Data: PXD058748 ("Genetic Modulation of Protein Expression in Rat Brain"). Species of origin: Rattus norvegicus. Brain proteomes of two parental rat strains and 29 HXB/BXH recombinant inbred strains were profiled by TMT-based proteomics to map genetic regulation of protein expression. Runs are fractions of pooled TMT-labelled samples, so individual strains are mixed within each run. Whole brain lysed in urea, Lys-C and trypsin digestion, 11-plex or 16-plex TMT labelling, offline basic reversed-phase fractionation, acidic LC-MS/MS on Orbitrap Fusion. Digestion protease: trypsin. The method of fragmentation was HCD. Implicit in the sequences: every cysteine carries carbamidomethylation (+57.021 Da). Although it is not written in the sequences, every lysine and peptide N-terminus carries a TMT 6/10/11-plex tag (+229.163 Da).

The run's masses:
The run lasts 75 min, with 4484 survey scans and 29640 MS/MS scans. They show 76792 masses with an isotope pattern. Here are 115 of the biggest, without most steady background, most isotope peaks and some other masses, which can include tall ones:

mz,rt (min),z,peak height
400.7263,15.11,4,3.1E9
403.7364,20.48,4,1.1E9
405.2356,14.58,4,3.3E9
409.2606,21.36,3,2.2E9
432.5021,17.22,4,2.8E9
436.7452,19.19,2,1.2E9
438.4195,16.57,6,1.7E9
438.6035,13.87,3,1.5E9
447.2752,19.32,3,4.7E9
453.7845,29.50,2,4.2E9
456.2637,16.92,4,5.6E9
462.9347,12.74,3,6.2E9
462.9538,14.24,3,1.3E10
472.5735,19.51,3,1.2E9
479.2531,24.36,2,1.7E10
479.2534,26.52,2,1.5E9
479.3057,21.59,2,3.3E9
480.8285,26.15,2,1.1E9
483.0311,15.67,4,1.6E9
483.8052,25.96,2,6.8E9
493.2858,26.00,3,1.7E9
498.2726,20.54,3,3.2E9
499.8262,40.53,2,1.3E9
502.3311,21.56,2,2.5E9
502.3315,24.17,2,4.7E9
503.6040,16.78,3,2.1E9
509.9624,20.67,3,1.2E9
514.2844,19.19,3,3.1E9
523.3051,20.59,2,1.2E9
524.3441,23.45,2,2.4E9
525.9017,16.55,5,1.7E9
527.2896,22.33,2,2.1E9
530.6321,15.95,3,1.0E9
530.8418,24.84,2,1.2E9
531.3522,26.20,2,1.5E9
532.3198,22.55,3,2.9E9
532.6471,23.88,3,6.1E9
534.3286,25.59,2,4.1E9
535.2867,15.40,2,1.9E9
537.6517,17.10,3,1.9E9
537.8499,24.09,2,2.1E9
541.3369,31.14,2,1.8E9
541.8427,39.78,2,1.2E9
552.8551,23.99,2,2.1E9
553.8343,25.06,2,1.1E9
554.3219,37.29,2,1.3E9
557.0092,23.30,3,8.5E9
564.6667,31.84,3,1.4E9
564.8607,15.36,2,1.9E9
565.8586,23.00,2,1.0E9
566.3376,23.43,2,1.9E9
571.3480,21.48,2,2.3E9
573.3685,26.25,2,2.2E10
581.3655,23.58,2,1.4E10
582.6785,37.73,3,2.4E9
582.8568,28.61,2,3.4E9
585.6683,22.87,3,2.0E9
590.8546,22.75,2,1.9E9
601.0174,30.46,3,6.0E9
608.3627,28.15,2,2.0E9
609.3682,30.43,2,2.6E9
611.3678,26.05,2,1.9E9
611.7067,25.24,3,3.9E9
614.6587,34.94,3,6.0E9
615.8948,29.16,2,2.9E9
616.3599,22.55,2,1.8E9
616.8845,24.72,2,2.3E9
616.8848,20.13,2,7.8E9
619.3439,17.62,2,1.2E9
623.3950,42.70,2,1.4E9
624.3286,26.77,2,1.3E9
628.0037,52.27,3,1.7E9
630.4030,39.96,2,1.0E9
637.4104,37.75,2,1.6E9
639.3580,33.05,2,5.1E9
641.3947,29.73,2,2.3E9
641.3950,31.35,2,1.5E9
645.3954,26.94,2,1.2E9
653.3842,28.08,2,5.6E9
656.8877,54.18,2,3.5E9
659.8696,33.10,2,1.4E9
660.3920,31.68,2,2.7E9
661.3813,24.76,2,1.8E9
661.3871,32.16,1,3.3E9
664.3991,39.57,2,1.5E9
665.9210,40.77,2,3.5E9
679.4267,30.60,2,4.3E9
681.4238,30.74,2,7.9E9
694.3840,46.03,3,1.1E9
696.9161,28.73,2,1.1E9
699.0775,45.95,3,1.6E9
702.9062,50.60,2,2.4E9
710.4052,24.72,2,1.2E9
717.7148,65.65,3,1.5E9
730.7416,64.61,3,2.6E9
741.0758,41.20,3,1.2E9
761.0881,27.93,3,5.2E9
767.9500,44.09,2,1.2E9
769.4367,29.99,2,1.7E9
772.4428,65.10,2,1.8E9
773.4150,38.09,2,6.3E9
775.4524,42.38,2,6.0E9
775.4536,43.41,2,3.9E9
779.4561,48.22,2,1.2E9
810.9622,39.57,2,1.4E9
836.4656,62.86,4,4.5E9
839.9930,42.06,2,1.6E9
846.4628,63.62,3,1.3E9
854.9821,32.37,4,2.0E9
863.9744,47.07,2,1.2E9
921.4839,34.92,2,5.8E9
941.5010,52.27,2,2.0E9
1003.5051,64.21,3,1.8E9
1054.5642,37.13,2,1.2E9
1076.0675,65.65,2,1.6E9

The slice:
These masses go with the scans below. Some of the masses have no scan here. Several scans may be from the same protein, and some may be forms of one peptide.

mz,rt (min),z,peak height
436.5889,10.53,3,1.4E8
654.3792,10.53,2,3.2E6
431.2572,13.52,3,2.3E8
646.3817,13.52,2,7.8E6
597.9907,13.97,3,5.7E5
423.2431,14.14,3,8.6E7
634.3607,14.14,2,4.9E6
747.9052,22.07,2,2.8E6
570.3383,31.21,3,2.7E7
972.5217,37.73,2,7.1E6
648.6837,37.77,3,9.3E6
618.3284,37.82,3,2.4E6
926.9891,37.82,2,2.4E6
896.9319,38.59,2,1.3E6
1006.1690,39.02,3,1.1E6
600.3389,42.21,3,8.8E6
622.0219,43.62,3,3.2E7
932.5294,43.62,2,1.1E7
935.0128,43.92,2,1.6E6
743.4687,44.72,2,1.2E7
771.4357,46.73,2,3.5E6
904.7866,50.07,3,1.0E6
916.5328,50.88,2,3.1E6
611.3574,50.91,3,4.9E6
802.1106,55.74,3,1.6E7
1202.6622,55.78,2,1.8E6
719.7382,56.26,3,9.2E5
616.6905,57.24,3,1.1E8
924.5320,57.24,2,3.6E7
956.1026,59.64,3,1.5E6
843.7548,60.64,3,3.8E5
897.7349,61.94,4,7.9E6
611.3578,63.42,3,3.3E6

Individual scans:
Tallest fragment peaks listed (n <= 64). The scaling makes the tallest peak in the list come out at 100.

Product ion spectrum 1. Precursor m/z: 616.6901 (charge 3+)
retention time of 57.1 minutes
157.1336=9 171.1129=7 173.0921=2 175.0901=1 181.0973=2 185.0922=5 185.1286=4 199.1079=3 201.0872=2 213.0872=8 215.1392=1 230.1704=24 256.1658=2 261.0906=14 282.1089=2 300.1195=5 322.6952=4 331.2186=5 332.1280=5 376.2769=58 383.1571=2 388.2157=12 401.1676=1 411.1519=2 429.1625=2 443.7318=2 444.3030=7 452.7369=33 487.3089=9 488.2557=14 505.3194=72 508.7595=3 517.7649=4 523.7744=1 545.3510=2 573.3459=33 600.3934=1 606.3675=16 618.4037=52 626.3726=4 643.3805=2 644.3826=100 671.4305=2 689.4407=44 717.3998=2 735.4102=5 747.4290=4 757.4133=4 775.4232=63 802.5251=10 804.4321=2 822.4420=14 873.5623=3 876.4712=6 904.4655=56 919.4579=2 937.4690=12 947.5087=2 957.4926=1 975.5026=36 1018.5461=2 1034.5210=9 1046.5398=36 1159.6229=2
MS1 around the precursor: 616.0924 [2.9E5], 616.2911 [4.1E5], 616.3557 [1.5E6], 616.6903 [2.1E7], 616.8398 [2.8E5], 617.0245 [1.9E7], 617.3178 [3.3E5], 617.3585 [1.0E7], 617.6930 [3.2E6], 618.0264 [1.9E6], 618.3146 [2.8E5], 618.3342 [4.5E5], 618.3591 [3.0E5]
Hits: {"TLEAMEAALALEK": "99%"}
Source protein: Ferritin light chain 1 (Ftl1, P02793) (or a close relative)
Labelled peaks: {"376.2769": "y1", "505.3194": "y2", "618.4037": "y3", "689.4407": "y4", "802.5251": "y5", "873.5623": "y6", "331.2186": "b1", "444.3030": "b2", "573.3459": "b3", "644.3826": "b4", "775.4232": "b5", "904.4655": "b6", "975.5026": "b7", "1046.5398": "b8", "1159.6229": "b9", "487.3089": "y2-H2O", "600.3934": "y3-H2O", "671.4305": "y4-H2O", "626.3726": "b4-H2O", "757.4133": "b5-H2O", "957.4926": "b7-H2O", "545.3510": "a3", "747.4290": "a5", "876.4712": "a6", "947.5087": "a7", "1018.5461": "a8", "157.1336": "AL-CO internal", "173.0921": "EA-CO internal", "185.1286": "AL internal", "201.0872": "EA internal", "256.1658": "AAL internal", "261.0906": "ME internal", "332.1280": "EAM internal", "230.1704": "intact tag"}

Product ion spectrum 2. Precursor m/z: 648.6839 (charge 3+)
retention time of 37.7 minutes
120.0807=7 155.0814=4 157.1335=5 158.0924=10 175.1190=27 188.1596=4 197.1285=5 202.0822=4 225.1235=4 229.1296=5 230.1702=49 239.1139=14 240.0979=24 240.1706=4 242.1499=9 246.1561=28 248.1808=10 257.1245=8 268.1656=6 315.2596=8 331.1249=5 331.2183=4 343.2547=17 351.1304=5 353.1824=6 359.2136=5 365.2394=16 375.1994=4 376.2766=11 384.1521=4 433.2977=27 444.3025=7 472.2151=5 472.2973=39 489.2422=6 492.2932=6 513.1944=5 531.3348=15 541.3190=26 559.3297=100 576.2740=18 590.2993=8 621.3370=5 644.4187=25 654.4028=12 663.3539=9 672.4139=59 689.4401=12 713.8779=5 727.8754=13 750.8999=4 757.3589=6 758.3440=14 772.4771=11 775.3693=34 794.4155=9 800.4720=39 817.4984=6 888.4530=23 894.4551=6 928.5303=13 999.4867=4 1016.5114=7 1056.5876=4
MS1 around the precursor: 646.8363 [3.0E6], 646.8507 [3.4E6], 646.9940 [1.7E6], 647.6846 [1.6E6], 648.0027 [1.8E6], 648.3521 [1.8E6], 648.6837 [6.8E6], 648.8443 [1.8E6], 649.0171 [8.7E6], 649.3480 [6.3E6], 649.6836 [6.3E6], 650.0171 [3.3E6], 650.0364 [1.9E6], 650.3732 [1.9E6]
Hits: {"LESLQQQLQASNEAR": "99%"}
Source protein: Nuclear mitotic apparatus protein 1 (Numa1, F1LW91)
Labelled peaks: {"175.1190": "y1", "246.1561": "y2", "375.1994": "y3", "489.2422": "y4", "576.2740": "y5", "775.3693": "y7", "888.4530": "y8", "1016.5114": "y9", "343.2547": "b1", "472.2973": "b2", "559.3297": "b3", "672.4139": "b4", "800.4720": "b5", "928.5303": "b6", "1056.5876": "b7", "158.0924": "y1-NH3", "229.1296": "y2-NH3", "472.2151": "y4-NH3", "757.3589": "y7-H2O", "758.3440": "y7-NH3", "999.4867": "y9-NH3", "727.8754": "y13-H2O²⁺", "541.3190": "b3-H2O", "654.4028": "b4-H2O", "315.2596": "a1", "444.3025": "a2", "531.3348": "a3", "644.4187": "a4", "772.4771": "a5", "202.0822": "SN internal", "242.1499": "LQ internal", "257.1245": "QQ internal", "331.1249": "SNE internal", "230.1702": "intact tag"}

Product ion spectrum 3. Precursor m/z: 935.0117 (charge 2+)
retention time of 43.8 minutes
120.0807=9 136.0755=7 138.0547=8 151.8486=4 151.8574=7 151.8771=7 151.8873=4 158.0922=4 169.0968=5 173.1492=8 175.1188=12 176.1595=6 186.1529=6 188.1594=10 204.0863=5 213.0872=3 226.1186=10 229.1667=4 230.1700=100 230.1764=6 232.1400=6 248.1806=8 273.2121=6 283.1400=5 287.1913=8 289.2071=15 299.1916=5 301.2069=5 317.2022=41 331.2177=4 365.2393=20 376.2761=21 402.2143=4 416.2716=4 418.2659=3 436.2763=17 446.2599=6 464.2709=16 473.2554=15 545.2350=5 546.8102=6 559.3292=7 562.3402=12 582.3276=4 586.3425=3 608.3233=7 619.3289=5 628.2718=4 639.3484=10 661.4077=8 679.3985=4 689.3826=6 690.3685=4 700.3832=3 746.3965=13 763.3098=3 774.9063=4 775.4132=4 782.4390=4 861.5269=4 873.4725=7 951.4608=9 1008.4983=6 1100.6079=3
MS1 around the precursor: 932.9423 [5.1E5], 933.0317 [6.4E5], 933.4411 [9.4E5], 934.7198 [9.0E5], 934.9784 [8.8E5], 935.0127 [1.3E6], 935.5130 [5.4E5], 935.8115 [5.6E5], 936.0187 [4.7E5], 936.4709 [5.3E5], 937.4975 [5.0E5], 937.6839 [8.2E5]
Hits: {"SFPQGFDTVVGEK": "99%"}
Source protein: ATP-binding cassette sub-family B member 10, mitochondrial (Abcb10, Q5FVL8)
Labelled peaks: {"376.2761": "y1", "562.3402": "y3", "661.4077": "y4", "861.5269": "y6", "317.2022": "b1", "464.2709": "b2", "689.3826": "b4", "746.3965": "b5", "1008.4983": "b7", "446.2599": "b2-H2O", "289.2071": "a1", "436.2763": "a2", "283.1400": "PQG internal", "545.2350": "PQGFD internal", "120.0807": "Imm-F", "230.1700": "intact tag"}

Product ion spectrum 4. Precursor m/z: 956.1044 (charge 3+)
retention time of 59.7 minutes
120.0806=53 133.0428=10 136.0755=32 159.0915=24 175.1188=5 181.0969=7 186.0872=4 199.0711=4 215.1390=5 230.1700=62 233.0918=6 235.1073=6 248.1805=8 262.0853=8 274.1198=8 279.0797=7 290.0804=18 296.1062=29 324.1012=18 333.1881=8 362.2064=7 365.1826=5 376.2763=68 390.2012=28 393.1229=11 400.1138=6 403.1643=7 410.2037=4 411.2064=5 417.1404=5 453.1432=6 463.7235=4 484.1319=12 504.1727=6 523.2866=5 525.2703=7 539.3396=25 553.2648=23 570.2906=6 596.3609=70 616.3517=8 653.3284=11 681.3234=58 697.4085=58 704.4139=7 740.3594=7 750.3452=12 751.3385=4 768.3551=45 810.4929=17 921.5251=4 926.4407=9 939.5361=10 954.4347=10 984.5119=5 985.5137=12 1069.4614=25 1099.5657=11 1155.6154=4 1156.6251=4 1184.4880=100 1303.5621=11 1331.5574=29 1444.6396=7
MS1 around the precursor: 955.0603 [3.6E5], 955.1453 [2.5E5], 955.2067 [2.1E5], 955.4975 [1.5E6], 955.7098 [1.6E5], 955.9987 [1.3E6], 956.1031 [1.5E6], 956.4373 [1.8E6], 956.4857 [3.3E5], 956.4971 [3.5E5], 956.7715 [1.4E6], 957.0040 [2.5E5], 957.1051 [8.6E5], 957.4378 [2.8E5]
Hits: {"CYQSWDDFICYCELTGYK": "99%"}
Source protein: Contactin-associated protein 1 (Cntnap1, P97846)
Labelled peaks: {"376.2763": "y1", "539.3396": "y2", "596.3609": "y3", "697.4085": "y4", "810.4929": "y5", "939.5361": "y6", "1099.5657": "y7", "390.2012": "b1", "553.2648": "b2", "681.3234": "b3", "768.3551": "b4", "954.4347": "b5", "1069.4614": "b6", "1184.4880": "b7", "1331.5574": "b8", "1444.6396": "b9", "921.5251": "y6-H2O", "750.3452": "b4-H2O", "362.2064": "a1", "525.2703": "a2", "653.3284": "a3", "740.3594": "a4", "926.4407": "a5", "1303.5621": "a8", "215.1390": "LT internal", "262.0853": "CE-CO internal", "274.1198": "SW internal", "290.0804": "CE internal", "296.1062": "CY-CO internal", "324.1012": "CY internal", "403.1643": "CEL internal", "417.1404": "WDD internal", "453.1432": "YCE internal", "484.1319": "CYC internal", "504.1727": "SWDD internal", "120.0806": "Imm-F", "133.0428": "Imm-C(cam)", "136.0755": "Imm-Y", "159.0915": "Imm-W", "230.1700": "intact tag"}

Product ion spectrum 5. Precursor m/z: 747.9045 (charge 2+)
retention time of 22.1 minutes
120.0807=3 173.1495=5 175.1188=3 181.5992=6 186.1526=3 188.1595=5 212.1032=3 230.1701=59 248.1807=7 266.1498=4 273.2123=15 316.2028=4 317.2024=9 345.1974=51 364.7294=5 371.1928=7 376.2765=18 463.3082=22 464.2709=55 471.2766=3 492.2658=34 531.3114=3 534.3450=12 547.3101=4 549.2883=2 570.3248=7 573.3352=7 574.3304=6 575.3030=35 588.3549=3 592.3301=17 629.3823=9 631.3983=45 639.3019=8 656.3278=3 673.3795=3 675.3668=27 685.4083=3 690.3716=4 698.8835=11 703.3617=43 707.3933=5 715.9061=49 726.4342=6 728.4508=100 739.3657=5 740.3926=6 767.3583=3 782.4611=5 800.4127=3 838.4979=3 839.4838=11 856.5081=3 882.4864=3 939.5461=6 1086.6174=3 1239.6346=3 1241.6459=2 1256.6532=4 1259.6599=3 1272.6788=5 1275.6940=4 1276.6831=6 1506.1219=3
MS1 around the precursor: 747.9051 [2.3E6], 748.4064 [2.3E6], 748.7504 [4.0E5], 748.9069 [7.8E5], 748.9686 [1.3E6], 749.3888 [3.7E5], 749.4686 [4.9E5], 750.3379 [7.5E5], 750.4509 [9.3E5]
Hits: {"DFM[Oxidation]QPPASK": "99%"}
Source protein: Protein MON2 homolog (Mon2, D3ZCG3)
Labelled peaks: {"376.2765": "y1", "463.3082": "y2", "534.3450": "y3", "631.3983": "y4", "316.2028": "y4²⁺", "728.4508": "y5", "364.7294": "y5²⁺", "856.5081": "y6", "345.1974": "b1", "492.2658": "b2", "639.3019": "b3", "767.3583": "b4", "838.4979": "y6-H2O", "839.4838": "y6-NH3", "939.5461": "y7-CH4SO", "1086.6174": "y8-CH4SO", "575.3030": "b3-CH4SO", "703.3617": "b4-CH4SO", "800.4127": "b5-CH4SO", "317.2024": "a1", "464.2709": "a2", "739.3657": "a4", "715.9061": "prec-CH4SO²⁺", "266.1498": "PPA internal", "120.0807": "Imm-F", "230.1701": "intact tag"}

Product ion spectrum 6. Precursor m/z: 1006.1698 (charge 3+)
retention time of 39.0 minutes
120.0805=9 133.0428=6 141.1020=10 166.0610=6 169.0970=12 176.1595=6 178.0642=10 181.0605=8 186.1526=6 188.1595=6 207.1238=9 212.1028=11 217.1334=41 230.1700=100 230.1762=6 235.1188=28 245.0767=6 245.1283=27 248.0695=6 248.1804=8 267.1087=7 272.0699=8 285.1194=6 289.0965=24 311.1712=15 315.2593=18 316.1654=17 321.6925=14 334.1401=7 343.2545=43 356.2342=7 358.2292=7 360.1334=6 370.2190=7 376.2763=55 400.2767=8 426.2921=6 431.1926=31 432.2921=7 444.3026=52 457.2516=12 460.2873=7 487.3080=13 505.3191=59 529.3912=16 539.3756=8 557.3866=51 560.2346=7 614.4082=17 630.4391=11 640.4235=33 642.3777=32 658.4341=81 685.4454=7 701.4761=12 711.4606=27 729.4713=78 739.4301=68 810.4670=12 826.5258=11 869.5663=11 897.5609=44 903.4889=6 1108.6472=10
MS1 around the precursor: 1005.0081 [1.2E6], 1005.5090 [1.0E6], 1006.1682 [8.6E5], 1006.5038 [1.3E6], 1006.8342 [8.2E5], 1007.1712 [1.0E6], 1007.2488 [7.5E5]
Hits: {"LTLTAPAPFADESSCQCQAPHEK": "99%"}
Source protein: Choline-phosphate cytidylyltransferase B (Pcyt1b, Q9QZC4)
Labelled peaks: {"376.2763": "y1", "505.3191": "y2", "642.3777": "y3", "321.6925": "y3²⁺", "739.4301": "y4", "370.2190": "y4²⁺", "810.4670": "y5", "343.2545": "b1", "444.3026": "b2", "557.3866": "b3", "658.4341": "b4", "729.4713": "b5", "826.5258": "b6", "897.5609": "b7", "487.3080": "y2-H2O", "426.2921": "b2-H2O", "539.3756": "b3-H2O", "640.4235": "b4-H2O", "711.4606": "b5-H2O", "315.2593": "a1", "529.3912": "a3", "630.4391": "a4", "701.4761": "a5", "869.5663": "a7", "141.1020": "AP-CO internal", "169.0970": "AP internal", "207.1238": "PH-CO internal", "217.1334": "PF-CO internal", "235.1188": "PH internal", "245.0767": "DE internal", "245.1283": "PF internal", "248.0695": "SC internal", "267.1087": "HE internal", "289.0965": "CQ internal", "316.1654": "APF internal", "334.1401": "FAD internal", "360.1334": "CQA internal", "431.1926": "PFAD internal", "560.2346": "PFADE internal", "120.0805": "Imm-F", "133.0428": "Imm-C(cam)", "230.1700": "intact tag"}

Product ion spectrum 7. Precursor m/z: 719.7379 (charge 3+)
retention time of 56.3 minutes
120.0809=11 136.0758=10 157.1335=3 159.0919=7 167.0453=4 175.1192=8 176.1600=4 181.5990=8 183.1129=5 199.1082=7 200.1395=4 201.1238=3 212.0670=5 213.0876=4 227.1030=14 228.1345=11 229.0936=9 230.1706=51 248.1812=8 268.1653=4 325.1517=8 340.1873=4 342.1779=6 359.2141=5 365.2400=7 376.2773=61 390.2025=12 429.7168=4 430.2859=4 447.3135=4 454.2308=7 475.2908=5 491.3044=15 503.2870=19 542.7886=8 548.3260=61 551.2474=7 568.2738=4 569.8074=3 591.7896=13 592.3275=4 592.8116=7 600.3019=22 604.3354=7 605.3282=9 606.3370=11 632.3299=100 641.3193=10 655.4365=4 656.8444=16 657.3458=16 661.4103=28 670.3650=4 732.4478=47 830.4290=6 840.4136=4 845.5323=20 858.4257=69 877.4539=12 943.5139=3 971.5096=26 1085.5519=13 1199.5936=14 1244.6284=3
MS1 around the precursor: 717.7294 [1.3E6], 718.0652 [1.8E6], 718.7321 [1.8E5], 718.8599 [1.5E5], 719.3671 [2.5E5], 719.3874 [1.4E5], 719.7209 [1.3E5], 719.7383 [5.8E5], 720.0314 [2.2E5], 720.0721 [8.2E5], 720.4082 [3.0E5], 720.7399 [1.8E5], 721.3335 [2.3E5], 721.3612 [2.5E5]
Hits: {"CIEPELNNLIALGDK": "99%"}
Source protein: Exocyst complex component 1 (Exoc1, A0A8I5ZLJ5)
Labelled peaks: {"376.2773": "y1", "491.3044": "y2", "548.3260": "y3", "661.4103": "y4", "732.4478": "y5", "845.5323": "y6", "390.2025": "b1", "503.2870": "b2", "632.3299": "b3", "858.4257": "b5", "971.5096": "b6", "1085.5519": "b7", "1199.5936": "b8", "840.4136": "b5-H2O", "475.2908": "a2", "604.3354": "a3", "830.4290": "a5", "943.5139": "a6", "199.1082": "EP-CO internal", "200.1395": "LN-CO internal", "227.1030": "EP internal", "228.1345": "LN internal", "229.0936": "NN internal", "340.1873": "IEP internal", "342.1779": "LNN internal", "454.2308": "PELN internal", "568.2738": "PELNN internal", "230.1706": "intact tag"}

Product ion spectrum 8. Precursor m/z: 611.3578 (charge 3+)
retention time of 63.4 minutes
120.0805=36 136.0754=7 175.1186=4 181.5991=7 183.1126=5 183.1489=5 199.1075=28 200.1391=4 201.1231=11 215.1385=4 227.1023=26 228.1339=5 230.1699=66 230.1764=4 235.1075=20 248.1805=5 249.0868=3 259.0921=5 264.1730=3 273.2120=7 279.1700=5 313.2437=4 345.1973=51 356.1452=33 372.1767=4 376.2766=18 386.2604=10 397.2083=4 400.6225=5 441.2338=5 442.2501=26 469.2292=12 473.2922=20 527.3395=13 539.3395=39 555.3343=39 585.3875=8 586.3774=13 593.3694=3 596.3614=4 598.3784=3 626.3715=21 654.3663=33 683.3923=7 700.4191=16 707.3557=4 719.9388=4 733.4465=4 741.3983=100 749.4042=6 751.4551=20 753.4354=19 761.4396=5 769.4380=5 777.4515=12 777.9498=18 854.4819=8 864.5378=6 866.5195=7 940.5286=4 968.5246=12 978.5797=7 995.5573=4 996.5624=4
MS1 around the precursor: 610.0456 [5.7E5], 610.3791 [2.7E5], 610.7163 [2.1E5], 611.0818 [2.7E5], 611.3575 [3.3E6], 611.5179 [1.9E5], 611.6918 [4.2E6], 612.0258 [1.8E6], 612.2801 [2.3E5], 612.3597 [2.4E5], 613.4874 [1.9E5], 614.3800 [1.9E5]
Hits: {"DPLADLNIKDFL": "99%"}
Source protein: Clathrin coat assembly protein AP180 (Snap91, Q05140)
Labelled peaks: {"279.1700": "y2", "751.4551": "y4", "864.5378": "y5", "978.5797": "y6", "345.1973": "b1", "442.2501": "b2", "555.3343": "b3", "626.3715": "b4", "741.3983": "b5", "854.4819": "b6", "968.5246": "b7", "719.9388": "b9²⁺", "777.4515": "b10²⁺", "733.4465": "y4-H2O", "527.3395": "a3", "598.3784": "a4", "940.5286": "a7", "200.1391": "LN-CO internal", "228.1339": "LN internal", "397.2083": "PLAD internal", "473.2922": "KD internal", "586.3774": "IKD internal", "700.4191": "NIKD internal", "120.0805": "Imm-F", "230.1699": "intact tag", "777.9498": "b10²⁺ M+1"}

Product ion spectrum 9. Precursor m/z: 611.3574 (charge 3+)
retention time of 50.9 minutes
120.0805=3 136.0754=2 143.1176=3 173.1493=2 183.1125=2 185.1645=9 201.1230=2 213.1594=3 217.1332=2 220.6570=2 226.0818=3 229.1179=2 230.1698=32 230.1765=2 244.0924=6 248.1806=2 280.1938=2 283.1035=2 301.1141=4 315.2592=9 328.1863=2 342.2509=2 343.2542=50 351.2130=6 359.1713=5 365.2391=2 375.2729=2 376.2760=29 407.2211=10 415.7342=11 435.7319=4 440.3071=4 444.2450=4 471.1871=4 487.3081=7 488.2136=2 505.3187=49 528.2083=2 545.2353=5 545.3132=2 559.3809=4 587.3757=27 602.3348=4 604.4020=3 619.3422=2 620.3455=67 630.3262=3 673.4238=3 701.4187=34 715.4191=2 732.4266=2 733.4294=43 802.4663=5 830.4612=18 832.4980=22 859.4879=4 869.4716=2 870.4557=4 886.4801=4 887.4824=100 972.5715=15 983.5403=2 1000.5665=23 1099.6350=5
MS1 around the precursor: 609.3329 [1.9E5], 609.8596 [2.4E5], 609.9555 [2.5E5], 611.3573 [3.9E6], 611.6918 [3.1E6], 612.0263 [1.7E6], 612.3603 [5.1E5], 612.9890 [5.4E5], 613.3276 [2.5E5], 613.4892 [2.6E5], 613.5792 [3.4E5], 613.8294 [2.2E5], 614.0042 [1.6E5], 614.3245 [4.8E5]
Hits: {"LPFNEGIVLDEK": "99%"}
Source protein: ATP-binding cassette sub-family B member 10, mitochondrial (Abcb10, Q5FVL8)
Labelled peaks: {"376.2760": "y1", "505.3187": "y2", "620.3455": "y3", "733.4294": "y4", "832.4980": "y5", "343.2542": "b1", "440.3071": "b2", "587.3757": "b3", "701.4187": "b4", "830.4612": "b5", "887.4824": "b6", "1000.5665": "b7", "1099.6350": "b8", "487.3081": "y2-H2O", "602.3348": "y3-H2O", "715.4191": "y4-H2O", "869.4716": "b6-H2O", "870.4557": "b6-NH3", "983.5403": "b7-NH3", "315.2592": "a1", "559.3809": "a3", "673.4238": "a4", "802.4663": "a5", "859.4879": "a6", "972.5715": "a7", "185.1645": "IV-CO internal", "201.1230": "LD-CO internal", "213.1594": "IV internal", "226.0818": "NE-H2O internal", "229.1179": "LD internal", "244.0924": "NE internal", "283.1035": "NEG-H2O internal", "301.1141": "NEG internal", "328.1863": "VLD internal", "359.1713": "PFN internal", "488.2136": "PFNE internal", "545.2353": "PFNEG internal", "120.0805": "Imm-F", "230.1698": "intact tag"}

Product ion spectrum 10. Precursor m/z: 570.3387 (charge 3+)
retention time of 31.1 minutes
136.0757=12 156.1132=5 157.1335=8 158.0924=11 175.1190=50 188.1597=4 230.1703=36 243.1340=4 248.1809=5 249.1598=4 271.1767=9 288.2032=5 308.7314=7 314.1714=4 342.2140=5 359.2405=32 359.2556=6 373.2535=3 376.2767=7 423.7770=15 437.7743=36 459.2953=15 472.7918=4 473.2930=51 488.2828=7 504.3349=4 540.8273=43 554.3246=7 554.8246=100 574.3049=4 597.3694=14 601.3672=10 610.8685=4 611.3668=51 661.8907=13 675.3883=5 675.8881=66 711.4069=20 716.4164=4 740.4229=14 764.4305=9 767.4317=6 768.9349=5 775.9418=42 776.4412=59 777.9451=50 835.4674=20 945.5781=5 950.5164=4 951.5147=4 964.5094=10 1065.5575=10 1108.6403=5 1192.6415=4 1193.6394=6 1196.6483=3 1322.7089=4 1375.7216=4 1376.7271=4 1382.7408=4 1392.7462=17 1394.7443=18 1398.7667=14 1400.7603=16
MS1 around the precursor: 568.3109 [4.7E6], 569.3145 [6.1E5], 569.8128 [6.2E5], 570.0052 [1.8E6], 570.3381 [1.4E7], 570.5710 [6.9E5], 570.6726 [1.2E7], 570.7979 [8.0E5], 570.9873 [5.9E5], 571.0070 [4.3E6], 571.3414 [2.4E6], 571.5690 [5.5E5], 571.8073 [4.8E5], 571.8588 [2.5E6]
Hits: {"GKTEAYLEAIR": "99%"}
Source protein: Secretogranin-3 (Scg3, P47868)
Labelled peaks: {"175.1190": "y1", "288.2032": "y2", "359.2405": "y3", "488.2828": "y4", "601.3672": "y5", "764.4305": "y6", "835.4674": "y7", "964.5094": "y8", "1065.5575": "y9", "373.2535": "b3²⁺", "437.7743": "b4²⁺", "945.5781": "b5", "473.2930": "b5²⁺", "1108.6403": "b6", "554.8246": "b6²⁺", "611.3668": "b7²⁺", "675.8881": "b8²⁺", "711.4069": "b9²⁺", "158.0924": "y1-NH3", "271.1767": "y2-NH3", "342.2140": "y3-NH3", "243.1340": "LE internal", "314.1714": "LEA internal", "136.0757": "Imm-Y", "230.1703": "intact tag"}

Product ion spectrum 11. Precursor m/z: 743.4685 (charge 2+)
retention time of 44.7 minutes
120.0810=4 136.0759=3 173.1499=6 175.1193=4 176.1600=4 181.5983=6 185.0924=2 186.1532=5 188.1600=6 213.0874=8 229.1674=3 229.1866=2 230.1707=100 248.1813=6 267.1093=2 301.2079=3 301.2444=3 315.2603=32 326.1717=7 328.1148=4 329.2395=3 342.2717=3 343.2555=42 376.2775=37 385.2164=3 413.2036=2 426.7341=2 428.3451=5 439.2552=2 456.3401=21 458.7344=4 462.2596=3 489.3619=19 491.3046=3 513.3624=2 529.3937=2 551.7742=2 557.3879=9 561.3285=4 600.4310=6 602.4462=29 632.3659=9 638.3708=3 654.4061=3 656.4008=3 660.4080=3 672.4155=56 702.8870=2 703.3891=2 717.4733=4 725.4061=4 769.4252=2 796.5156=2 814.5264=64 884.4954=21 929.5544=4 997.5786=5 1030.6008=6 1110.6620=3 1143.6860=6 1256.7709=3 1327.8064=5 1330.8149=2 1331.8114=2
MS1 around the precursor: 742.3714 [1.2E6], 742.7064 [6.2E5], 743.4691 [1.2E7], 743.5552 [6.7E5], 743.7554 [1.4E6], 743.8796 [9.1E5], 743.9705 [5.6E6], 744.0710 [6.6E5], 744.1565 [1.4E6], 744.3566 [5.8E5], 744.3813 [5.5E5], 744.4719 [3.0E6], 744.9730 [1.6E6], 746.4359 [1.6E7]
Hits: {"IITDPDILK": "99%"}
Source protein: Diacylglycerol kinase alpha (Dgka, P51556)
Labelled peaks: {"376.2775": "y1", "489.3619": "y2", "602.4462": "y3", "717.4733": "y4", "814.5264": "y5", "929.5544": "y6", "1030.6008": "y7", "1143.6860": "y8", "343.2555": "b1", "456.3401": "b2", "557.3879": "b3", "672.4155": "b4", "884.4954": "b6", "997.5786": "b7", "1110.6620": "b8", "796.5156": "y5-H2O", "654.4061": "b4-H2O", "315.2603": "a1", "428.3451": "a2", "529.3937": "a3", "185.0924": "DP-CO internal", "213.0874": "DP internal", "326.1717": "PDI internal", "328.1148": "DPD internal", "439.2552": "PDIL internal", "230.1707": "intact tag"}

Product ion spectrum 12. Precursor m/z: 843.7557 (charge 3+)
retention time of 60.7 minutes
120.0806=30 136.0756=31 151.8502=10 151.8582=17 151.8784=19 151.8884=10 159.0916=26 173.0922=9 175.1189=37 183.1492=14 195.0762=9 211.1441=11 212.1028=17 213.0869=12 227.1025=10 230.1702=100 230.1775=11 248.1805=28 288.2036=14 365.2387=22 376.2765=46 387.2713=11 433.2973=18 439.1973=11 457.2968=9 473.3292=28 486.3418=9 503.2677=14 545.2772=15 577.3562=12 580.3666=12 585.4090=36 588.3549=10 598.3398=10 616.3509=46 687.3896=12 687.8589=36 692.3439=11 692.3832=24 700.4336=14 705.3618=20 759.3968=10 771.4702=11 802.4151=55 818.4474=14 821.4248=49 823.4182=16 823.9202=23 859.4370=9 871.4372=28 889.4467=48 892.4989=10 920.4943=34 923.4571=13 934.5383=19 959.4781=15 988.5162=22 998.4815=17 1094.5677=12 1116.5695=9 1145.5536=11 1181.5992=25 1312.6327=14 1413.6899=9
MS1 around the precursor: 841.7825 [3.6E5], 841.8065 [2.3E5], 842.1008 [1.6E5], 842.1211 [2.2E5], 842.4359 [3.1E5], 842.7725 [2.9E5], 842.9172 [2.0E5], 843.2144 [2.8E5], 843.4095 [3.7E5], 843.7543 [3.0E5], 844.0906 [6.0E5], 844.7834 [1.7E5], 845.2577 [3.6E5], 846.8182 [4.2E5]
Hits: {"GESLADSVQTMSCYADVVVLR": "99%"}
Source protein: Multifunctional protein CAD (Cad, A0A8I5ZMM2)
Labelled peaks: {"175.1189": "y1", "288.2036": "y2", "387.2713": "y3", "486.3418": "y4", "585.4090": "y5", "700.4336": "y6", "771.4702": "y7", "934.5383": "y8", "1094.5677": "y9", "1181.5992": "y10", "1312.6327": "y11", "1413.6899": "y12", "503.2677": "b3", "616.3509": "b4", "687.3896": "b5", "802.4151": "b6", "889.4467": "b7", "988.5162": "b8", "1116.5695": "b9", "598.3398": "b4-H2O", "871.4372": "b7-H2O", "588.3549": "a4", "136.0756": "Imm-Y", "230.1702": "intact tag"}

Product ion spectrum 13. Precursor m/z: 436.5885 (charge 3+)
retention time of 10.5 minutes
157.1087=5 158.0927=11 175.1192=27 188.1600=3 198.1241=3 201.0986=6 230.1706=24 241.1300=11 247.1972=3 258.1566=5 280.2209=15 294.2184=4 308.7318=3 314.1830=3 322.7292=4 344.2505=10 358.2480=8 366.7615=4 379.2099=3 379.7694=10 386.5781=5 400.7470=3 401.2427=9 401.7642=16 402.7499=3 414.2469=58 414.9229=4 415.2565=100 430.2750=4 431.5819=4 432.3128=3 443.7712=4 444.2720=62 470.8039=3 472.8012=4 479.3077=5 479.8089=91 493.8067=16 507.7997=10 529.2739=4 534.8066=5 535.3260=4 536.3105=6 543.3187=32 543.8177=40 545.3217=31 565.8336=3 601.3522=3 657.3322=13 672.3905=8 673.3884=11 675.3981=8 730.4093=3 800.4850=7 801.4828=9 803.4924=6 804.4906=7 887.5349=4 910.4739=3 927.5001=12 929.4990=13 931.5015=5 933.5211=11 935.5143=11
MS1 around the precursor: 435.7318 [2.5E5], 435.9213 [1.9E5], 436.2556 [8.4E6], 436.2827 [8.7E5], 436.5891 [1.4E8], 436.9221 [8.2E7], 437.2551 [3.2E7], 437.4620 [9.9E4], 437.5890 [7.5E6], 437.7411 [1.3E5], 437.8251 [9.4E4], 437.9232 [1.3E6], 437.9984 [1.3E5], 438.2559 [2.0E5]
Hits: {"KGADGVM[Oxidation]R": "98%"}
Source protein: Clathrin coat assembly protein AP180 (Snap91, Q05140)
Labelled peaks: {"175.1192": "y1", "294.2184": "b1²⁺", "322.7292": "b2²⁺", "358.2480": "b3²⁺", "887.5349": "b5", "444.2720": "b5²⁺", "493.8067": "b6²⁺", "157.1087": "y1-H2O", "158.0927": "y1-NH3", "258.1566": "y2-CH4SO", "414.2469": "y4-CH4SO", "529.2739": "y5-CH4SO", "657.3322": "y7-CH4SO", "415.2565": "prec-CH4SO³⁺", "230.1706": "intact tag"}

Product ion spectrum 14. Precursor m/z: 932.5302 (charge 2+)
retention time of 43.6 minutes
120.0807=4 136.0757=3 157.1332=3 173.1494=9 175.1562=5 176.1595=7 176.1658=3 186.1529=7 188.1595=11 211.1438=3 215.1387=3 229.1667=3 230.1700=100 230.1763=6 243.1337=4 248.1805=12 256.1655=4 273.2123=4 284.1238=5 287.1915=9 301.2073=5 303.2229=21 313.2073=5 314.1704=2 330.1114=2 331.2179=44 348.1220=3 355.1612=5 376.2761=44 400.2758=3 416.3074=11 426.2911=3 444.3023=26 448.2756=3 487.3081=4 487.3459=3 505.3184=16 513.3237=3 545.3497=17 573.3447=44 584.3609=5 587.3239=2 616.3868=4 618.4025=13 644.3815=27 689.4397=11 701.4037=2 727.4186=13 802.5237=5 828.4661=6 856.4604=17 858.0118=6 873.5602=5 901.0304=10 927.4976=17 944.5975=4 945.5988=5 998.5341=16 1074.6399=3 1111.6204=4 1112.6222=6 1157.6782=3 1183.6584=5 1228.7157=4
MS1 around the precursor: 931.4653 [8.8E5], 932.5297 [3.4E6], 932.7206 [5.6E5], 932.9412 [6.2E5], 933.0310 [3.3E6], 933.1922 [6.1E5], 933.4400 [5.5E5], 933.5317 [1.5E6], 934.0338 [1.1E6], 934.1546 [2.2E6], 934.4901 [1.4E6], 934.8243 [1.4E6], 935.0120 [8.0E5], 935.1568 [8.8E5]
Against scan 1, this peptide measures about 16.00 Da heavier. Recurring here: scan 1's b3, b4, y1, y2, y3, y4, y5 and y6.
Hits: {"TLEAM[Oxidation]EAALALEK": "99%"}
Source protein: Ferritin light chain 1 (Ftl1, P02793) (or a close relative)
Labelled peaks: {"376.2761": "y1", "505.3184": "y2", "618.4025": "y3", "689.4397": "y4", "802.5237": "y5", "873.5602": "y6", "944.5975": "y7", "331.2179": "b1", "444.3023": "b2", "573.3447": "b3", "644.3815": "b4", "487.3081": "y2-H2O", "426.2911": "b2-H2O", "727.4186": "b5-CH4SO", "856.4604": "b6-CH4SO", "927.4976": "b7-CH4SO", "998.5341": "b8-CH4SO", "1111.6204": "b9-CH4SO", "303.2229": "a1", "416.3074": "a2", "545.3497": "a3", "616.3868": "a4", "215.1387": "LE-CO internal", "243.1337": "LE internal", "256.1655": "AAL internal", "314.1704": "LEA internal", "330.1114": "EAM[Oxidation]-H2O internal", "348.1220": "EAM[Oxidation] internal", "230.1700": "intact tag", "1112.6222": "b9-CH4SO M+1"}

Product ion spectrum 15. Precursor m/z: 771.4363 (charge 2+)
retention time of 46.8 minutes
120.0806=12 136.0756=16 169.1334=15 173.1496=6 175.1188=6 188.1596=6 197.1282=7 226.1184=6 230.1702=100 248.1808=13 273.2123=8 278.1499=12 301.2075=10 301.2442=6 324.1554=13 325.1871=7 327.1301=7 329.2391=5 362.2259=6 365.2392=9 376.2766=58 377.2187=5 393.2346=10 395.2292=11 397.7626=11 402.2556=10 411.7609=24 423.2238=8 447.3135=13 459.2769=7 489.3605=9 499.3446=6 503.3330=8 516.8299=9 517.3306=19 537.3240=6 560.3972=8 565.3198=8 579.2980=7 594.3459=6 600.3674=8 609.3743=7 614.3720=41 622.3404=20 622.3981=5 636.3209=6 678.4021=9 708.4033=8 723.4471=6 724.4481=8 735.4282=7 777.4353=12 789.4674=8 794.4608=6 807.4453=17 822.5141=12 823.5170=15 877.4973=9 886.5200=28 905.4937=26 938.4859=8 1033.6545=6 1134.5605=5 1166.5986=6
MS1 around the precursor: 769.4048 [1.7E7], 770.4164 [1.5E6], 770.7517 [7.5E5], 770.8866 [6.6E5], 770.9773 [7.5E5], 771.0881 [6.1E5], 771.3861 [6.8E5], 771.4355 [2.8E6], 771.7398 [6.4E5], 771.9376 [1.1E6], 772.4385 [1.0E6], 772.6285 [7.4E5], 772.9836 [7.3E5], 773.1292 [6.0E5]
Hits: {"ATYLEMLDK": "99%"}
Source protein: Protein MON2 homolog (Mon2, D3ZCG3)
Labelled peaks: {"376.2766": "y1", "735.4282": "y4", "301.2075": "b1", "402.2556": "b2", "565.3198": "b3", "678.4021": "b4", "807.4453": "b5", "938.4859": "b6", "1166.5986": "b8", "273.2123": "a1", "537.3240": "a3", "136.0756": "Imm-Y", "230.1702": "intact tag"}

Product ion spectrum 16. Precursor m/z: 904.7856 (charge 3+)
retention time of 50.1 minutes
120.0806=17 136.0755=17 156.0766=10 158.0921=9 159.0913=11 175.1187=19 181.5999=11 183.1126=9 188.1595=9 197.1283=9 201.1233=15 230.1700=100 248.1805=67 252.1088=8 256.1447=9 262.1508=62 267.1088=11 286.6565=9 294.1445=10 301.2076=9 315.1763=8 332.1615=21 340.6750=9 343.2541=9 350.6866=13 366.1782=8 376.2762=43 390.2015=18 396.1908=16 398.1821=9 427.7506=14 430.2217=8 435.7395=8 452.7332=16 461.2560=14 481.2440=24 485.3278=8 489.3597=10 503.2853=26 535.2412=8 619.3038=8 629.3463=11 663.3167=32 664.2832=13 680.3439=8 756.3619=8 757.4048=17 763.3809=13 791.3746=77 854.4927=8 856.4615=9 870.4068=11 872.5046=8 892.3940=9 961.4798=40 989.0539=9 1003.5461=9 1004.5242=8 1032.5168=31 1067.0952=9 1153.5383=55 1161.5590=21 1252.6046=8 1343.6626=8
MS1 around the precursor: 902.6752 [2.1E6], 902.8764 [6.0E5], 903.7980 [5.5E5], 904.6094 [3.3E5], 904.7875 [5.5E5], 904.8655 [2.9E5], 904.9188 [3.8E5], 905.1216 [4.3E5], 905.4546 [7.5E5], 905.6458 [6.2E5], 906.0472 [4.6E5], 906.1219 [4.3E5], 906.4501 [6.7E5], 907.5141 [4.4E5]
Hits: {"CLCQLGAEVTVVPWNHELDSR": "99%"}
Source protein: Multifunctional protein CAD (Cad, A0A8I5ZMM2)
Labelled peaks: {"175.1187": "y1", "262.1508": "y2", "619.3038": "y5", "756.3619": "y6", "870.4068": "y7", "1153.5383": "y9", "1252.6046": "y10", "390.2015": "b1", "503.2853": "b2", "663.3167": "b3", "791.3746": "b4", "961.4798": "b6", "1032.5168": "b7", "1161.5590": "b8", "158.0921": "y1-NH3", "1343.6626": "b10-H2O", "763.3809": "a4", "1004.5242": "a7", "398.1821": "PWN internal", "535.2412": "PWNH internal", "664.2832": "PWNHE internal", "159.0913": "Imm-W", "230.1700": "intact tag"}

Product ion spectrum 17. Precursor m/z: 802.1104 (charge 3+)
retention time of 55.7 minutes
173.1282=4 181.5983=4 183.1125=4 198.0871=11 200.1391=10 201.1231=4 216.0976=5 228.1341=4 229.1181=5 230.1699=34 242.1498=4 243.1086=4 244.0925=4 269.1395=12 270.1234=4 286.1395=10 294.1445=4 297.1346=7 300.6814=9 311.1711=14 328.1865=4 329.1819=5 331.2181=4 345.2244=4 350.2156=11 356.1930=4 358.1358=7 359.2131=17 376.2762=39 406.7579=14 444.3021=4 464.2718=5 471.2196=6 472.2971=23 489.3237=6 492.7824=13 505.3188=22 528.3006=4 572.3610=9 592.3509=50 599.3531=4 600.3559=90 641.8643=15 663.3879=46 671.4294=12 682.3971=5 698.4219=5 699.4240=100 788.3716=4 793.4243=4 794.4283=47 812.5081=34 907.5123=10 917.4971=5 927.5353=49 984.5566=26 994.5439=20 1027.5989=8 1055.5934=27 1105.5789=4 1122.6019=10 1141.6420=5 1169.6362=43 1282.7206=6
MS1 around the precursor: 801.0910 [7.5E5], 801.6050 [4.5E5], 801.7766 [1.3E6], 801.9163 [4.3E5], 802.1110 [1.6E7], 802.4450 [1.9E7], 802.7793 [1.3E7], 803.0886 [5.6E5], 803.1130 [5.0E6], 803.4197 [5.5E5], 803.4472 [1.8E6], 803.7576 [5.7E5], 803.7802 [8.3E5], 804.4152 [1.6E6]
Hits: {"ELQVLDGANIQSIMASEK": "99%"}
Source protein: Exocyst complex component 1 (Exoc1, A0A8I5ZLJ5)
Labelled peaks: {"376.2762": "y1", "505.3188": "y2", "592.3509": "y3", "663.3879": "y4", "794.4283": "y5", "907.5123": "y6", "994.5439": "y7", "1122.6019": "y8", "359.2131": "b1", "472.2971": "b2", "600.3559": "b3", "699.4240": "b4", "812.5081": "b5", "927.5353": "b6", "984.5566": "b7", "1055.5934": "b8", "1169.6362": "b9", "1282.7206": "b10", "1105.5789": "y8-NH3", "682.3971": "b4-NH3", "331.2181": "a1", "444.3021": "a2", "572.3610": "a3", "671.4294": "a4", "1027.5989": "a8", "1141.6420": "a9", "173.1282": "SI-CO internal", "183.1125": "SI-H2O internal", "198.0871": "QS-H2O internal", "200.1391": "QV-CO internal", "201.1231": "SI internal", "216.0976": "QS internal", "228.1341": "QV internal", "229.1181": "LD internal", "242.1498": "LQ internal", "243.1086": "GAN internal", "244.0925": "DGA internal", "286.1395": "LDG internal", "311.1711": "IQS-H2O internal", "328.1865": "VLD internal", "329.1819": "IQS internal", "356.1930": "NIQ internal", "358.1358": "DGAN internal", "230.1699": "intact tag"}

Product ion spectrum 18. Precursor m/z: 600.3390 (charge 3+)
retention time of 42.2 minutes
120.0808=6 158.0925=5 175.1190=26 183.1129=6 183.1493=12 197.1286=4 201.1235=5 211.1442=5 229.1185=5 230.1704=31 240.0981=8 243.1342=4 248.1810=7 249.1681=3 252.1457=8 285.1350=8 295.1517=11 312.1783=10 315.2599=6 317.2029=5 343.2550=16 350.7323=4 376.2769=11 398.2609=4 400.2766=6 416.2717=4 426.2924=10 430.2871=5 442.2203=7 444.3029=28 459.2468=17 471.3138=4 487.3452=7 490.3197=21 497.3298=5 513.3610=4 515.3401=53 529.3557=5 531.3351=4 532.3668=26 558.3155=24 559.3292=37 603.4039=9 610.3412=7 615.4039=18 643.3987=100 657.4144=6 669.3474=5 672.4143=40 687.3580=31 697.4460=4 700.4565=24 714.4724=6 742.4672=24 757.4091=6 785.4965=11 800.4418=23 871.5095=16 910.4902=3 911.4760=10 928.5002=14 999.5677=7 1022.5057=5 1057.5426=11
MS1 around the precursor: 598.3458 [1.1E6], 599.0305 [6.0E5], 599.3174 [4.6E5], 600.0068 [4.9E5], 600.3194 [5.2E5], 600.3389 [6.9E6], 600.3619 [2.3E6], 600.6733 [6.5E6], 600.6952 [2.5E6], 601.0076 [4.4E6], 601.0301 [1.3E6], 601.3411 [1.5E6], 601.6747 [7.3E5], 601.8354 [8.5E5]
Hits: {"LTAQVEQLEVFHR": "99%"}
Source protein: Nuclear mitotic apparatus protein 1 (Numa1, F1LW91)
Labelled peaks: {"175.1190": "y1", "312.1783": "y2", "459.2468": "y3", "558.3155": "y4", "687.3580": "y5", "800.4418": "y6", "928.5002": "y7", "1057.5426": "y8", "343.2550": "b1", "444.3029": "b2", "515.3401": "b3", "643.3987": "b4", "742.4672": "b5", "871.5095": "b6", "999.5677": "b7", "158.0925": "y1-NH3", "295.1517": "y2-NH3", "442.2203": "y3-NH3", "669.3474": "y5-H2O", "910.4902": "y7-H2O", "911.4760": "y7-NH3", "426.2924": "b2-H2O", "497.3298": "b3-H2O", "315.2599": "a1", "487.3452": "a3", "615.4039": "a4", "714.4724": "a5", "201.1235": "VE-CO internal", "229.1185": "VE internal", "243.1342": "LE internal", "285.1350": "FH internal", "120.0808": "Imm-F", "230.1704": "intact tag"}

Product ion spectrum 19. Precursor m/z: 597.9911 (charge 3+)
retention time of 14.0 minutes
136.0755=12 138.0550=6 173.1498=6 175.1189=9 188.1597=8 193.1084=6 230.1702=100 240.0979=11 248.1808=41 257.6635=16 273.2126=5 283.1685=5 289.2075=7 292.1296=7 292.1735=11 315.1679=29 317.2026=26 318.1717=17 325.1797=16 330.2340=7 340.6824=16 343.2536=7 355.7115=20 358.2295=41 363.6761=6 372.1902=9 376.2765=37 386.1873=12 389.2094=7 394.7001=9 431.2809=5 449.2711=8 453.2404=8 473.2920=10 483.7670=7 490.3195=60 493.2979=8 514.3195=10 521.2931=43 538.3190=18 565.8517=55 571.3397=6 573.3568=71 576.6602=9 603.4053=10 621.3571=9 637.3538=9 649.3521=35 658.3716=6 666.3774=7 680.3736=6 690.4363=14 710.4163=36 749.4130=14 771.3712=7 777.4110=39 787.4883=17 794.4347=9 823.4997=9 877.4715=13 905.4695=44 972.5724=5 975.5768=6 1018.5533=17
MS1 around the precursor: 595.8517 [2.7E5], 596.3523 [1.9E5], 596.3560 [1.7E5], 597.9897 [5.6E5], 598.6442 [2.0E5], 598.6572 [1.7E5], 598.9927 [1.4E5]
Hits: {"QYQQQIHM[Oxidation]NK": "99%"}
Source protein: Histone deacetylase (Hdac9, A0ABK0L7Q1)
Labelled peaks: {"376.2765": "y1", "490.3195": "y2", "637.3538": "y3", "358.2295": "b1", "521.2931": "b2", "649.3521": "b3", "777.4110": "b4", "905.4695": "b5", "1018.5533": "b6", "473.2920": "y2-NH3", "573.3568": "y3-CH4SO", "710.4163": "y4-CH4SO", "823.4997": "y5-CH4SO", "330.2340": "a1", "493.2979": "a2", "621.3571": "a3", "749.4130": "a4", "877.4715": "a5", "576.6602": "prec-CH4SO³⁺", "136.0755": "Imm-Y", "230.1702": "intact tag"}

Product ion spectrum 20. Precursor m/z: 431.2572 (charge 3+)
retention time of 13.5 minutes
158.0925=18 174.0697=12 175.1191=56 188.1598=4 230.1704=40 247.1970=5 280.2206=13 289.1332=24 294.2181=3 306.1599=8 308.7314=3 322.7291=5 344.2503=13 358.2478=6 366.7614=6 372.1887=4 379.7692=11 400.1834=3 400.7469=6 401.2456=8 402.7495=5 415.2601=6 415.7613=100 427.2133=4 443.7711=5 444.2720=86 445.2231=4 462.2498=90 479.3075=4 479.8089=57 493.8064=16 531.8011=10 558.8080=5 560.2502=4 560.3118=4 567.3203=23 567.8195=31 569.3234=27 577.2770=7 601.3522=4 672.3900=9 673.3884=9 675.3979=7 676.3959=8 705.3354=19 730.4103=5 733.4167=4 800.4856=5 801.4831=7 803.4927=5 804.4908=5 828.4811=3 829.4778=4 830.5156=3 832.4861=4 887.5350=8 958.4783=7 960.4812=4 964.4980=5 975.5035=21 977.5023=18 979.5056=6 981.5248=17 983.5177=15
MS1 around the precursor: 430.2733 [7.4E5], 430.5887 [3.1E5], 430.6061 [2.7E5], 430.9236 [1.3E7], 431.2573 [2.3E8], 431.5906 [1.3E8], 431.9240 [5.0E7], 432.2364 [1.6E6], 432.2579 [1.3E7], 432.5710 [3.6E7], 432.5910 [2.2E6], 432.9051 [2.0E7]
Relative to scan 13, this peptide measures about 15.99 Da lighter. Shared peaks include that scan's b1²⁺, b2²⁺, b3²⁺, b5, b5²⁺, b6²⁺ and y1.
Hits: {"KGADGVMR": "99%"}
Source protein: Clathrin coat assembly protein AP180 (Snap91, Q05140)
Labelled peaks: {"175.1191": "y1", "306.1599": "y2", "462.2498": "y4", "577.2770": "y5", "705.3354": "y7", "294.2181": "b1²⁺", "322.7291": "b2²⁺", "358.2478": "b3²⁺", "830.5156": "b4", "415.7613": "b4²⁺", "887.5350": "b5", "444.2720": "b5²⁺", "493.8064": "b6²⁺", "158.0925": "y1-NH3", "289.1332": "y2-NH3", "445.2231": "y4-NH3", "560.2502": "y5-NH3", "230.1704": "intact tag"}

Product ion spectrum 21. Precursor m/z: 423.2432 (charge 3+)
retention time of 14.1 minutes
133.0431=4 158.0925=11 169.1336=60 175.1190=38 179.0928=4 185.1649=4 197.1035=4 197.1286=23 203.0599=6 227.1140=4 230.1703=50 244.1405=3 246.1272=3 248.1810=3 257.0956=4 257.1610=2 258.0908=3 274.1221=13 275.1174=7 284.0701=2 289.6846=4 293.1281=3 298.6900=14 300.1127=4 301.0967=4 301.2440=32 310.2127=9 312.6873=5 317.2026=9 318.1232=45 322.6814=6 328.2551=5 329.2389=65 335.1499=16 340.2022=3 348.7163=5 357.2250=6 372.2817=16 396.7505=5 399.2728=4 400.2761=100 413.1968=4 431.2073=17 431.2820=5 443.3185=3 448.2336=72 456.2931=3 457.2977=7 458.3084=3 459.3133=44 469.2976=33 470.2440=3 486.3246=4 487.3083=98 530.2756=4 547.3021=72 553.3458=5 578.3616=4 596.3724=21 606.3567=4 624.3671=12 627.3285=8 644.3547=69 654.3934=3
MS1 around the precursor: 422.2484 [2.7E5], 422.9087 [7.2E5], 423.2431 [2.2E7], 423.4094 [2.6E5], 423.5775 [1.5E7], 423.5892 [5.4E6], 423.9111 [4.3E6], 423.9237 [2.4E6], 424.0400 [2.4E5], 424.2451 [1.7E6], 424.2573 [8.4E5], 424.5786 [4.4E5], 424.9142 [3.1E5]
Hits: {"VASHPVLCR": "99%"}
Source protein: Sorting nexin 4 (Snx4, E9PU13)
Labelled peaks: {"175.1190": "y1", "335.1499": "y2", "448.2336": "y3", "547.3021": "y4", "644.3547": "y5", "322.6814": "y5²⁺", "470.2440": "y8²⁺", "329.2389": "b1", "400.2761": "b2", "487.3083": "b3", "624.3671": "b4", "312.6873": "b4²⁺", "158.0925": "y1-NH3", "318.1232": "y2-NH3", "431.2073": "y3-NH3", "530.2756": "y4-NH3", "627.3285": "y5-NH3", "469.2976": "b3-H2O", "606.3567": "b4-H2O", "301.2440": "a1", "372.2817": "a2", "459.3133": "a3", "596.3724": "a4", "169.1336": "PV-CO internal", "197.1286": "PV internal", "246.1272": "LC-CO internal", "274.1221": "LC internal", "310.2127": "PVL internal", "133.0431": "Imm-C(cam)", "230.1703": "intact tag"}

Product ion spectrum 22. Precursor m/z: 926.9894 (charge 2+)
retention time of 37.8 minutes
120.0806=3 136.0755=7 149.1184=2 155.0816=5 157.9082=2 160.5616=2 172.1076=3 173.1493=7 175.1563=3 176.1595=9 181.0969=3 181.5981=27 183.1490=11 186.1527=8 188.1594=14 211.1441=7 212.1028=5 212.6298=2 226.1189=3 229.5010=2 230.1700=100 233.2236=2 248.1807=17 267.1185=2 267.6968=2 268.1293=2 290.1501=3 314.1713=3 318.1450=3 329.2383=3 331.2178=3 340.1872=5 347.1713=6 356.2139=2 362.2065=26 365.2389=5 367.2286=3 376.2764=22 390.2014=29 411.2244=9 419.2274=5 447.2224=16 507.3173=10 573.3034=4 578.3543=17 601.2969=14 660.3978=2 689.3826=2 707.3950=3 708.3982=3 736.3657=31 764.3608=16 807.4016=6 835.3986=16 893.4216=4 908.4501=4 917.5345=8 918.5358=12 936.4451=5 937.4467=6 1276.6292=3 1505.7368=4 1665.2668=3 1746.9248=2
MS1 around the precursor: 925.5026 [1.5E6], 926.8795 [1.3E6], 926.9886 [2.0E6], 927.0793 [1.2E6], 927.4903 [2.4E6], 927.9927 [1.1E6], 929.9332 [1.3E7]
Hits: {"CGPGYATPLEAMK": "99%"}
Source protein: Methanethiol oxidase (Selenbp1, Q8VIF7)
Labelled peaks: {"376.2764": "y1", "507.3173": "y2", "578.3543": "y3", "707.3950": "y4", "917.5345": "y6", "390.2014": "b1", "447.2224": "b2", "601.2969": "b4", "764.3608": "b5", "835.3986": "b6", "936.4451": "b7", "689.3826": "y4-H2O", "362.2065": "a1", "419.2274": "a2", "573.3034": "a4", "736.3657": "a5", "807.4016": "a6", "908.4501": "a7", "212.1028": "GPG internal", "314.1713": "LEA internal", "318.1450": "PGY internal", "340.1872": "PLE internal", "411.2244": "PLEA internal", "136.0755": "Imm-Y", "230.1700": "intact tag", "937.4467": "b7 M+1"}

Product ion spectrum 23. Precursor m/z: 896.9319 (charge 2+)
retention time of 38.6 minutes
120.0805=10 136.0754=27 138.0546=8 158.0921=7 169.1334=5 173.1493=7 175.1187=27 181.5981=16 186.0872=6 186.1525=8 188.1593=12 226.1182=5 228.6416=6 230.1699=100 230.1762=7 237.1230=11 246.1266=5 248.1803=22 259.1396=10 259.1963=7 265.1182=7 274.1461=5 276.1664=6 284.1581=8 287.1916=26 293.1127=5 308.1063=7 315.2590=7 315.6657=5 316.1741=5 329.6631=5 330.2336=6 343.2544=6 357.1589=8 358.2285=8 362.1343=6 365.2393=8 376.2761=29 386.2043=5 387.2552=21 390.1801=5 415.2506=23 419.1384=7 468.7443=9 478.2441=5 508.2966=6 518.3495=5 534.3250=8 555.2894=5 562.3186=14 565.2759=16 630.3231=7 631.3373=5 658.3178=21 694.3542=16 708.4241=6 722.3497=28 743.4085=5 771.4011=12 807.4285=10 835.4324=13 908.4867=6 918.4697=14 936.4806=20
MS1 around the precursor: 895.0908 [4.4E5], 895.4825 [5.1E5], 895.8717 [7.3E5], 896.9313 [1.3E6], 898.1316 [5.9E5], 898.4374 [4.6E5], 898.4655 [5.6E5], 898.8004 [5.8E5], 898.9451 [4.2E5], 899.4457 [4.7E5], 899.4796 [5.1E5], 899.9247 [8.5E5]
Hits: {"GQFCLTYESAMTR": "99%"}
Source protein: Palmitoyl thioesterase CPT1C (Cpt1c, F1LN46)
Labelled peaks: {"175.1187": "y1", "276.1664": "y2", "478.2441": "y4", "565.2759": "y5", "287.1916": "b1", "415.2506": "b2", "562.3186": "b3", "722.3497": "b4", "835.4324": "b5", "936.4806": "b6", "158.0921": "y1-NH3", "259.1396": "y2-NH3", "390.1801": "y3-NH3", "918.4697": "b6-H2O", "259.1963": "a1", "387.2552": "a2", "534.3250": "a3", "694.3542": "a4", "908.4867": "a6", "120.0805": "Imm-F", "136.0754": "Imm-Y", "230.1699": "intact tag"}

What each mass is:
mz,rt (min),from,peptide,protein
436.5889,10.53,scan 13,KGADGVM[Oxidation]R,Snap91
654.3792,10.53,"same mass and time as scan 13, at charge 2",KGADGVM[Oxidation]R,Snap91
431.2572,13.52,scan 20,KGADGVMR,Snap91
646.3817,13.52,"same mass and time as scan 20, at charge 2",KGADGVMR,Snap91
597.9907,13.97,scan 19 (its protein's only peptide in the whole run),QYQQQIHM[Oxidation]NK,Hdac9 (rests on one peptide)
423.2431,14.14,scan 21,VASHPVLCR,Snx4
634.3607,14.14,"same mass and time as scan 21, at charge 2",VASHPVLCR,Snx4
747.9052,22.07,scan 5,DFM[Oxidation]QPPASK,Mon2
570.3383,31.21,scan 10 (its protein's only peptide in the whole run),GKTEAYLEAIR,Scg3 (rests on one peptide)
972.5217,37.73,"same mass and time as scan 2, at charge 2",LESLQQQLQASNEAR,Numa1
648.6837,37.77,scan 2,LESLQQQLQASNEAR,Numa1
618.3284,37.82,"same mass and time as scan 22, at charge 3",CGPGYATPLEAMK,Selenbp1
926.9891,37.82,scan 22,CGPGYATPLEAMK,Selenbp1
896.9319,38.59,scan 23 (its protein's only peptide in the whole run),GQFCLTYESAMTR,Cpt1c (rests on one peptide)
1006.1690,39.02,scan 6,LTLTAPAPFADESSCQCQAPHEK,Pcyt1b
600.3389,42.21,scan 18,LTAQVEQLEVFHR,Numa1
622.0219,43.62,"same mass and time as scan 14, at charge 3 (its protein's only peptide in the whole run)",TLEAM[Oxidation]EAALALEK,Ftl1 (or a close relative) (rests on one peptide)
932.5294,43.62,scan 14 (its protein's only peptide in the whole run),TLEAM[Oxidation]EAALALEK,Ftl1 (or a close relative) (rests on one peptide)
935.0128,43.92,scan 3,SFPQGFDTVVGEK,Abcb10
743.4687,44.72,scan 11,IITDPDILK,Dgka
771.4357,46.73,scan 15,ATYLEMLDK,Mon2
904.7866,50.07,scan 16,CLCQLGAEVTVVPWNHELDSR,Cad
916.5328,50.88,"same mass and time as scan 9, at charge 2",LPFNEGIVLDEK,Abcb10
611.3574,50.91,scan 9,LPFNEGIVLDEK,Abcb10
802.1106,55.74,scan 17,ELQVLDGANIQSIMASEK,Exoc1
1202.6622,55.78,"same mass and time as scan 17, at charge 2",ELQVLDGANIQSIMASEK,Exoc1
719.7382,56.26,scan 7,CIEPELNNLIALGDK,Exoc1
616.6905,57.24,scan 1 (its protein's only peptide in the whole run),TLEAMEAALALEK,Ftl1 (or a close relative) (rests on one peptide)
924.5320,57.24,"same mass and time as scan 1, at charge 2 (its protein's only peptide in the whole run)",TLEAMEAALALEK,Ftl1 (or a close relative) (rests on one peptide)
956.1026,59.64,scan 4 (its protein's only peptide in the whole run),CYQSWDDFICYCELTGYK,Cntnap1 (rests on one peptide)
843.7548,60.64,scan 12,GESLADSVQTMSCYADVVVLR,Cad
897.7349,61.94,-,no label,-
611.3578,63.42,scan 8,DPLADLNIKDFL,Snap91

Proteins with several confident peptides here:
- Scans 2 and 18: 2 peptides of Nuclear mitotic apparatus protein 1 (Numa1, F1LW91). These scans cover residues 611-625 and 1527-1539 of its 2106 residues.
- Scans 3 and 9: 2 peptides of ATP-binding cassette sub-family B member 10, mitochondrial (Abcb10, Q5FVL8). These scans cover residues 440-451 and 583-595 of its 715 residues.
- Scans 5 and 15: 2 peptides of Protein MON2 homolog (Mon2, D3ZCG3). These scans cover residues 464-472 and 1701-1709 of its 1715 residues.
- Scans 7 and 17: 2 peptides of Exocyst complex component 1 (Exoc1, A0A8I5ZLJ5). These scans cover residues 202-219 and 614-628 of its 919 residues.
- Scans 8, 13 and 20: 2 peptides of Clathrin coat assembly protein AP180 (Snap91, Q05140). These scans cover residues 150-157 and 904-915 of its 915 residues.
- Scans 12 and 16: 2 peptides of Multifunctional protein CAD (Cad, A0A8I5ZMM2). These scans cover residues 271-291 and 2100-2120 of its 2321 residues.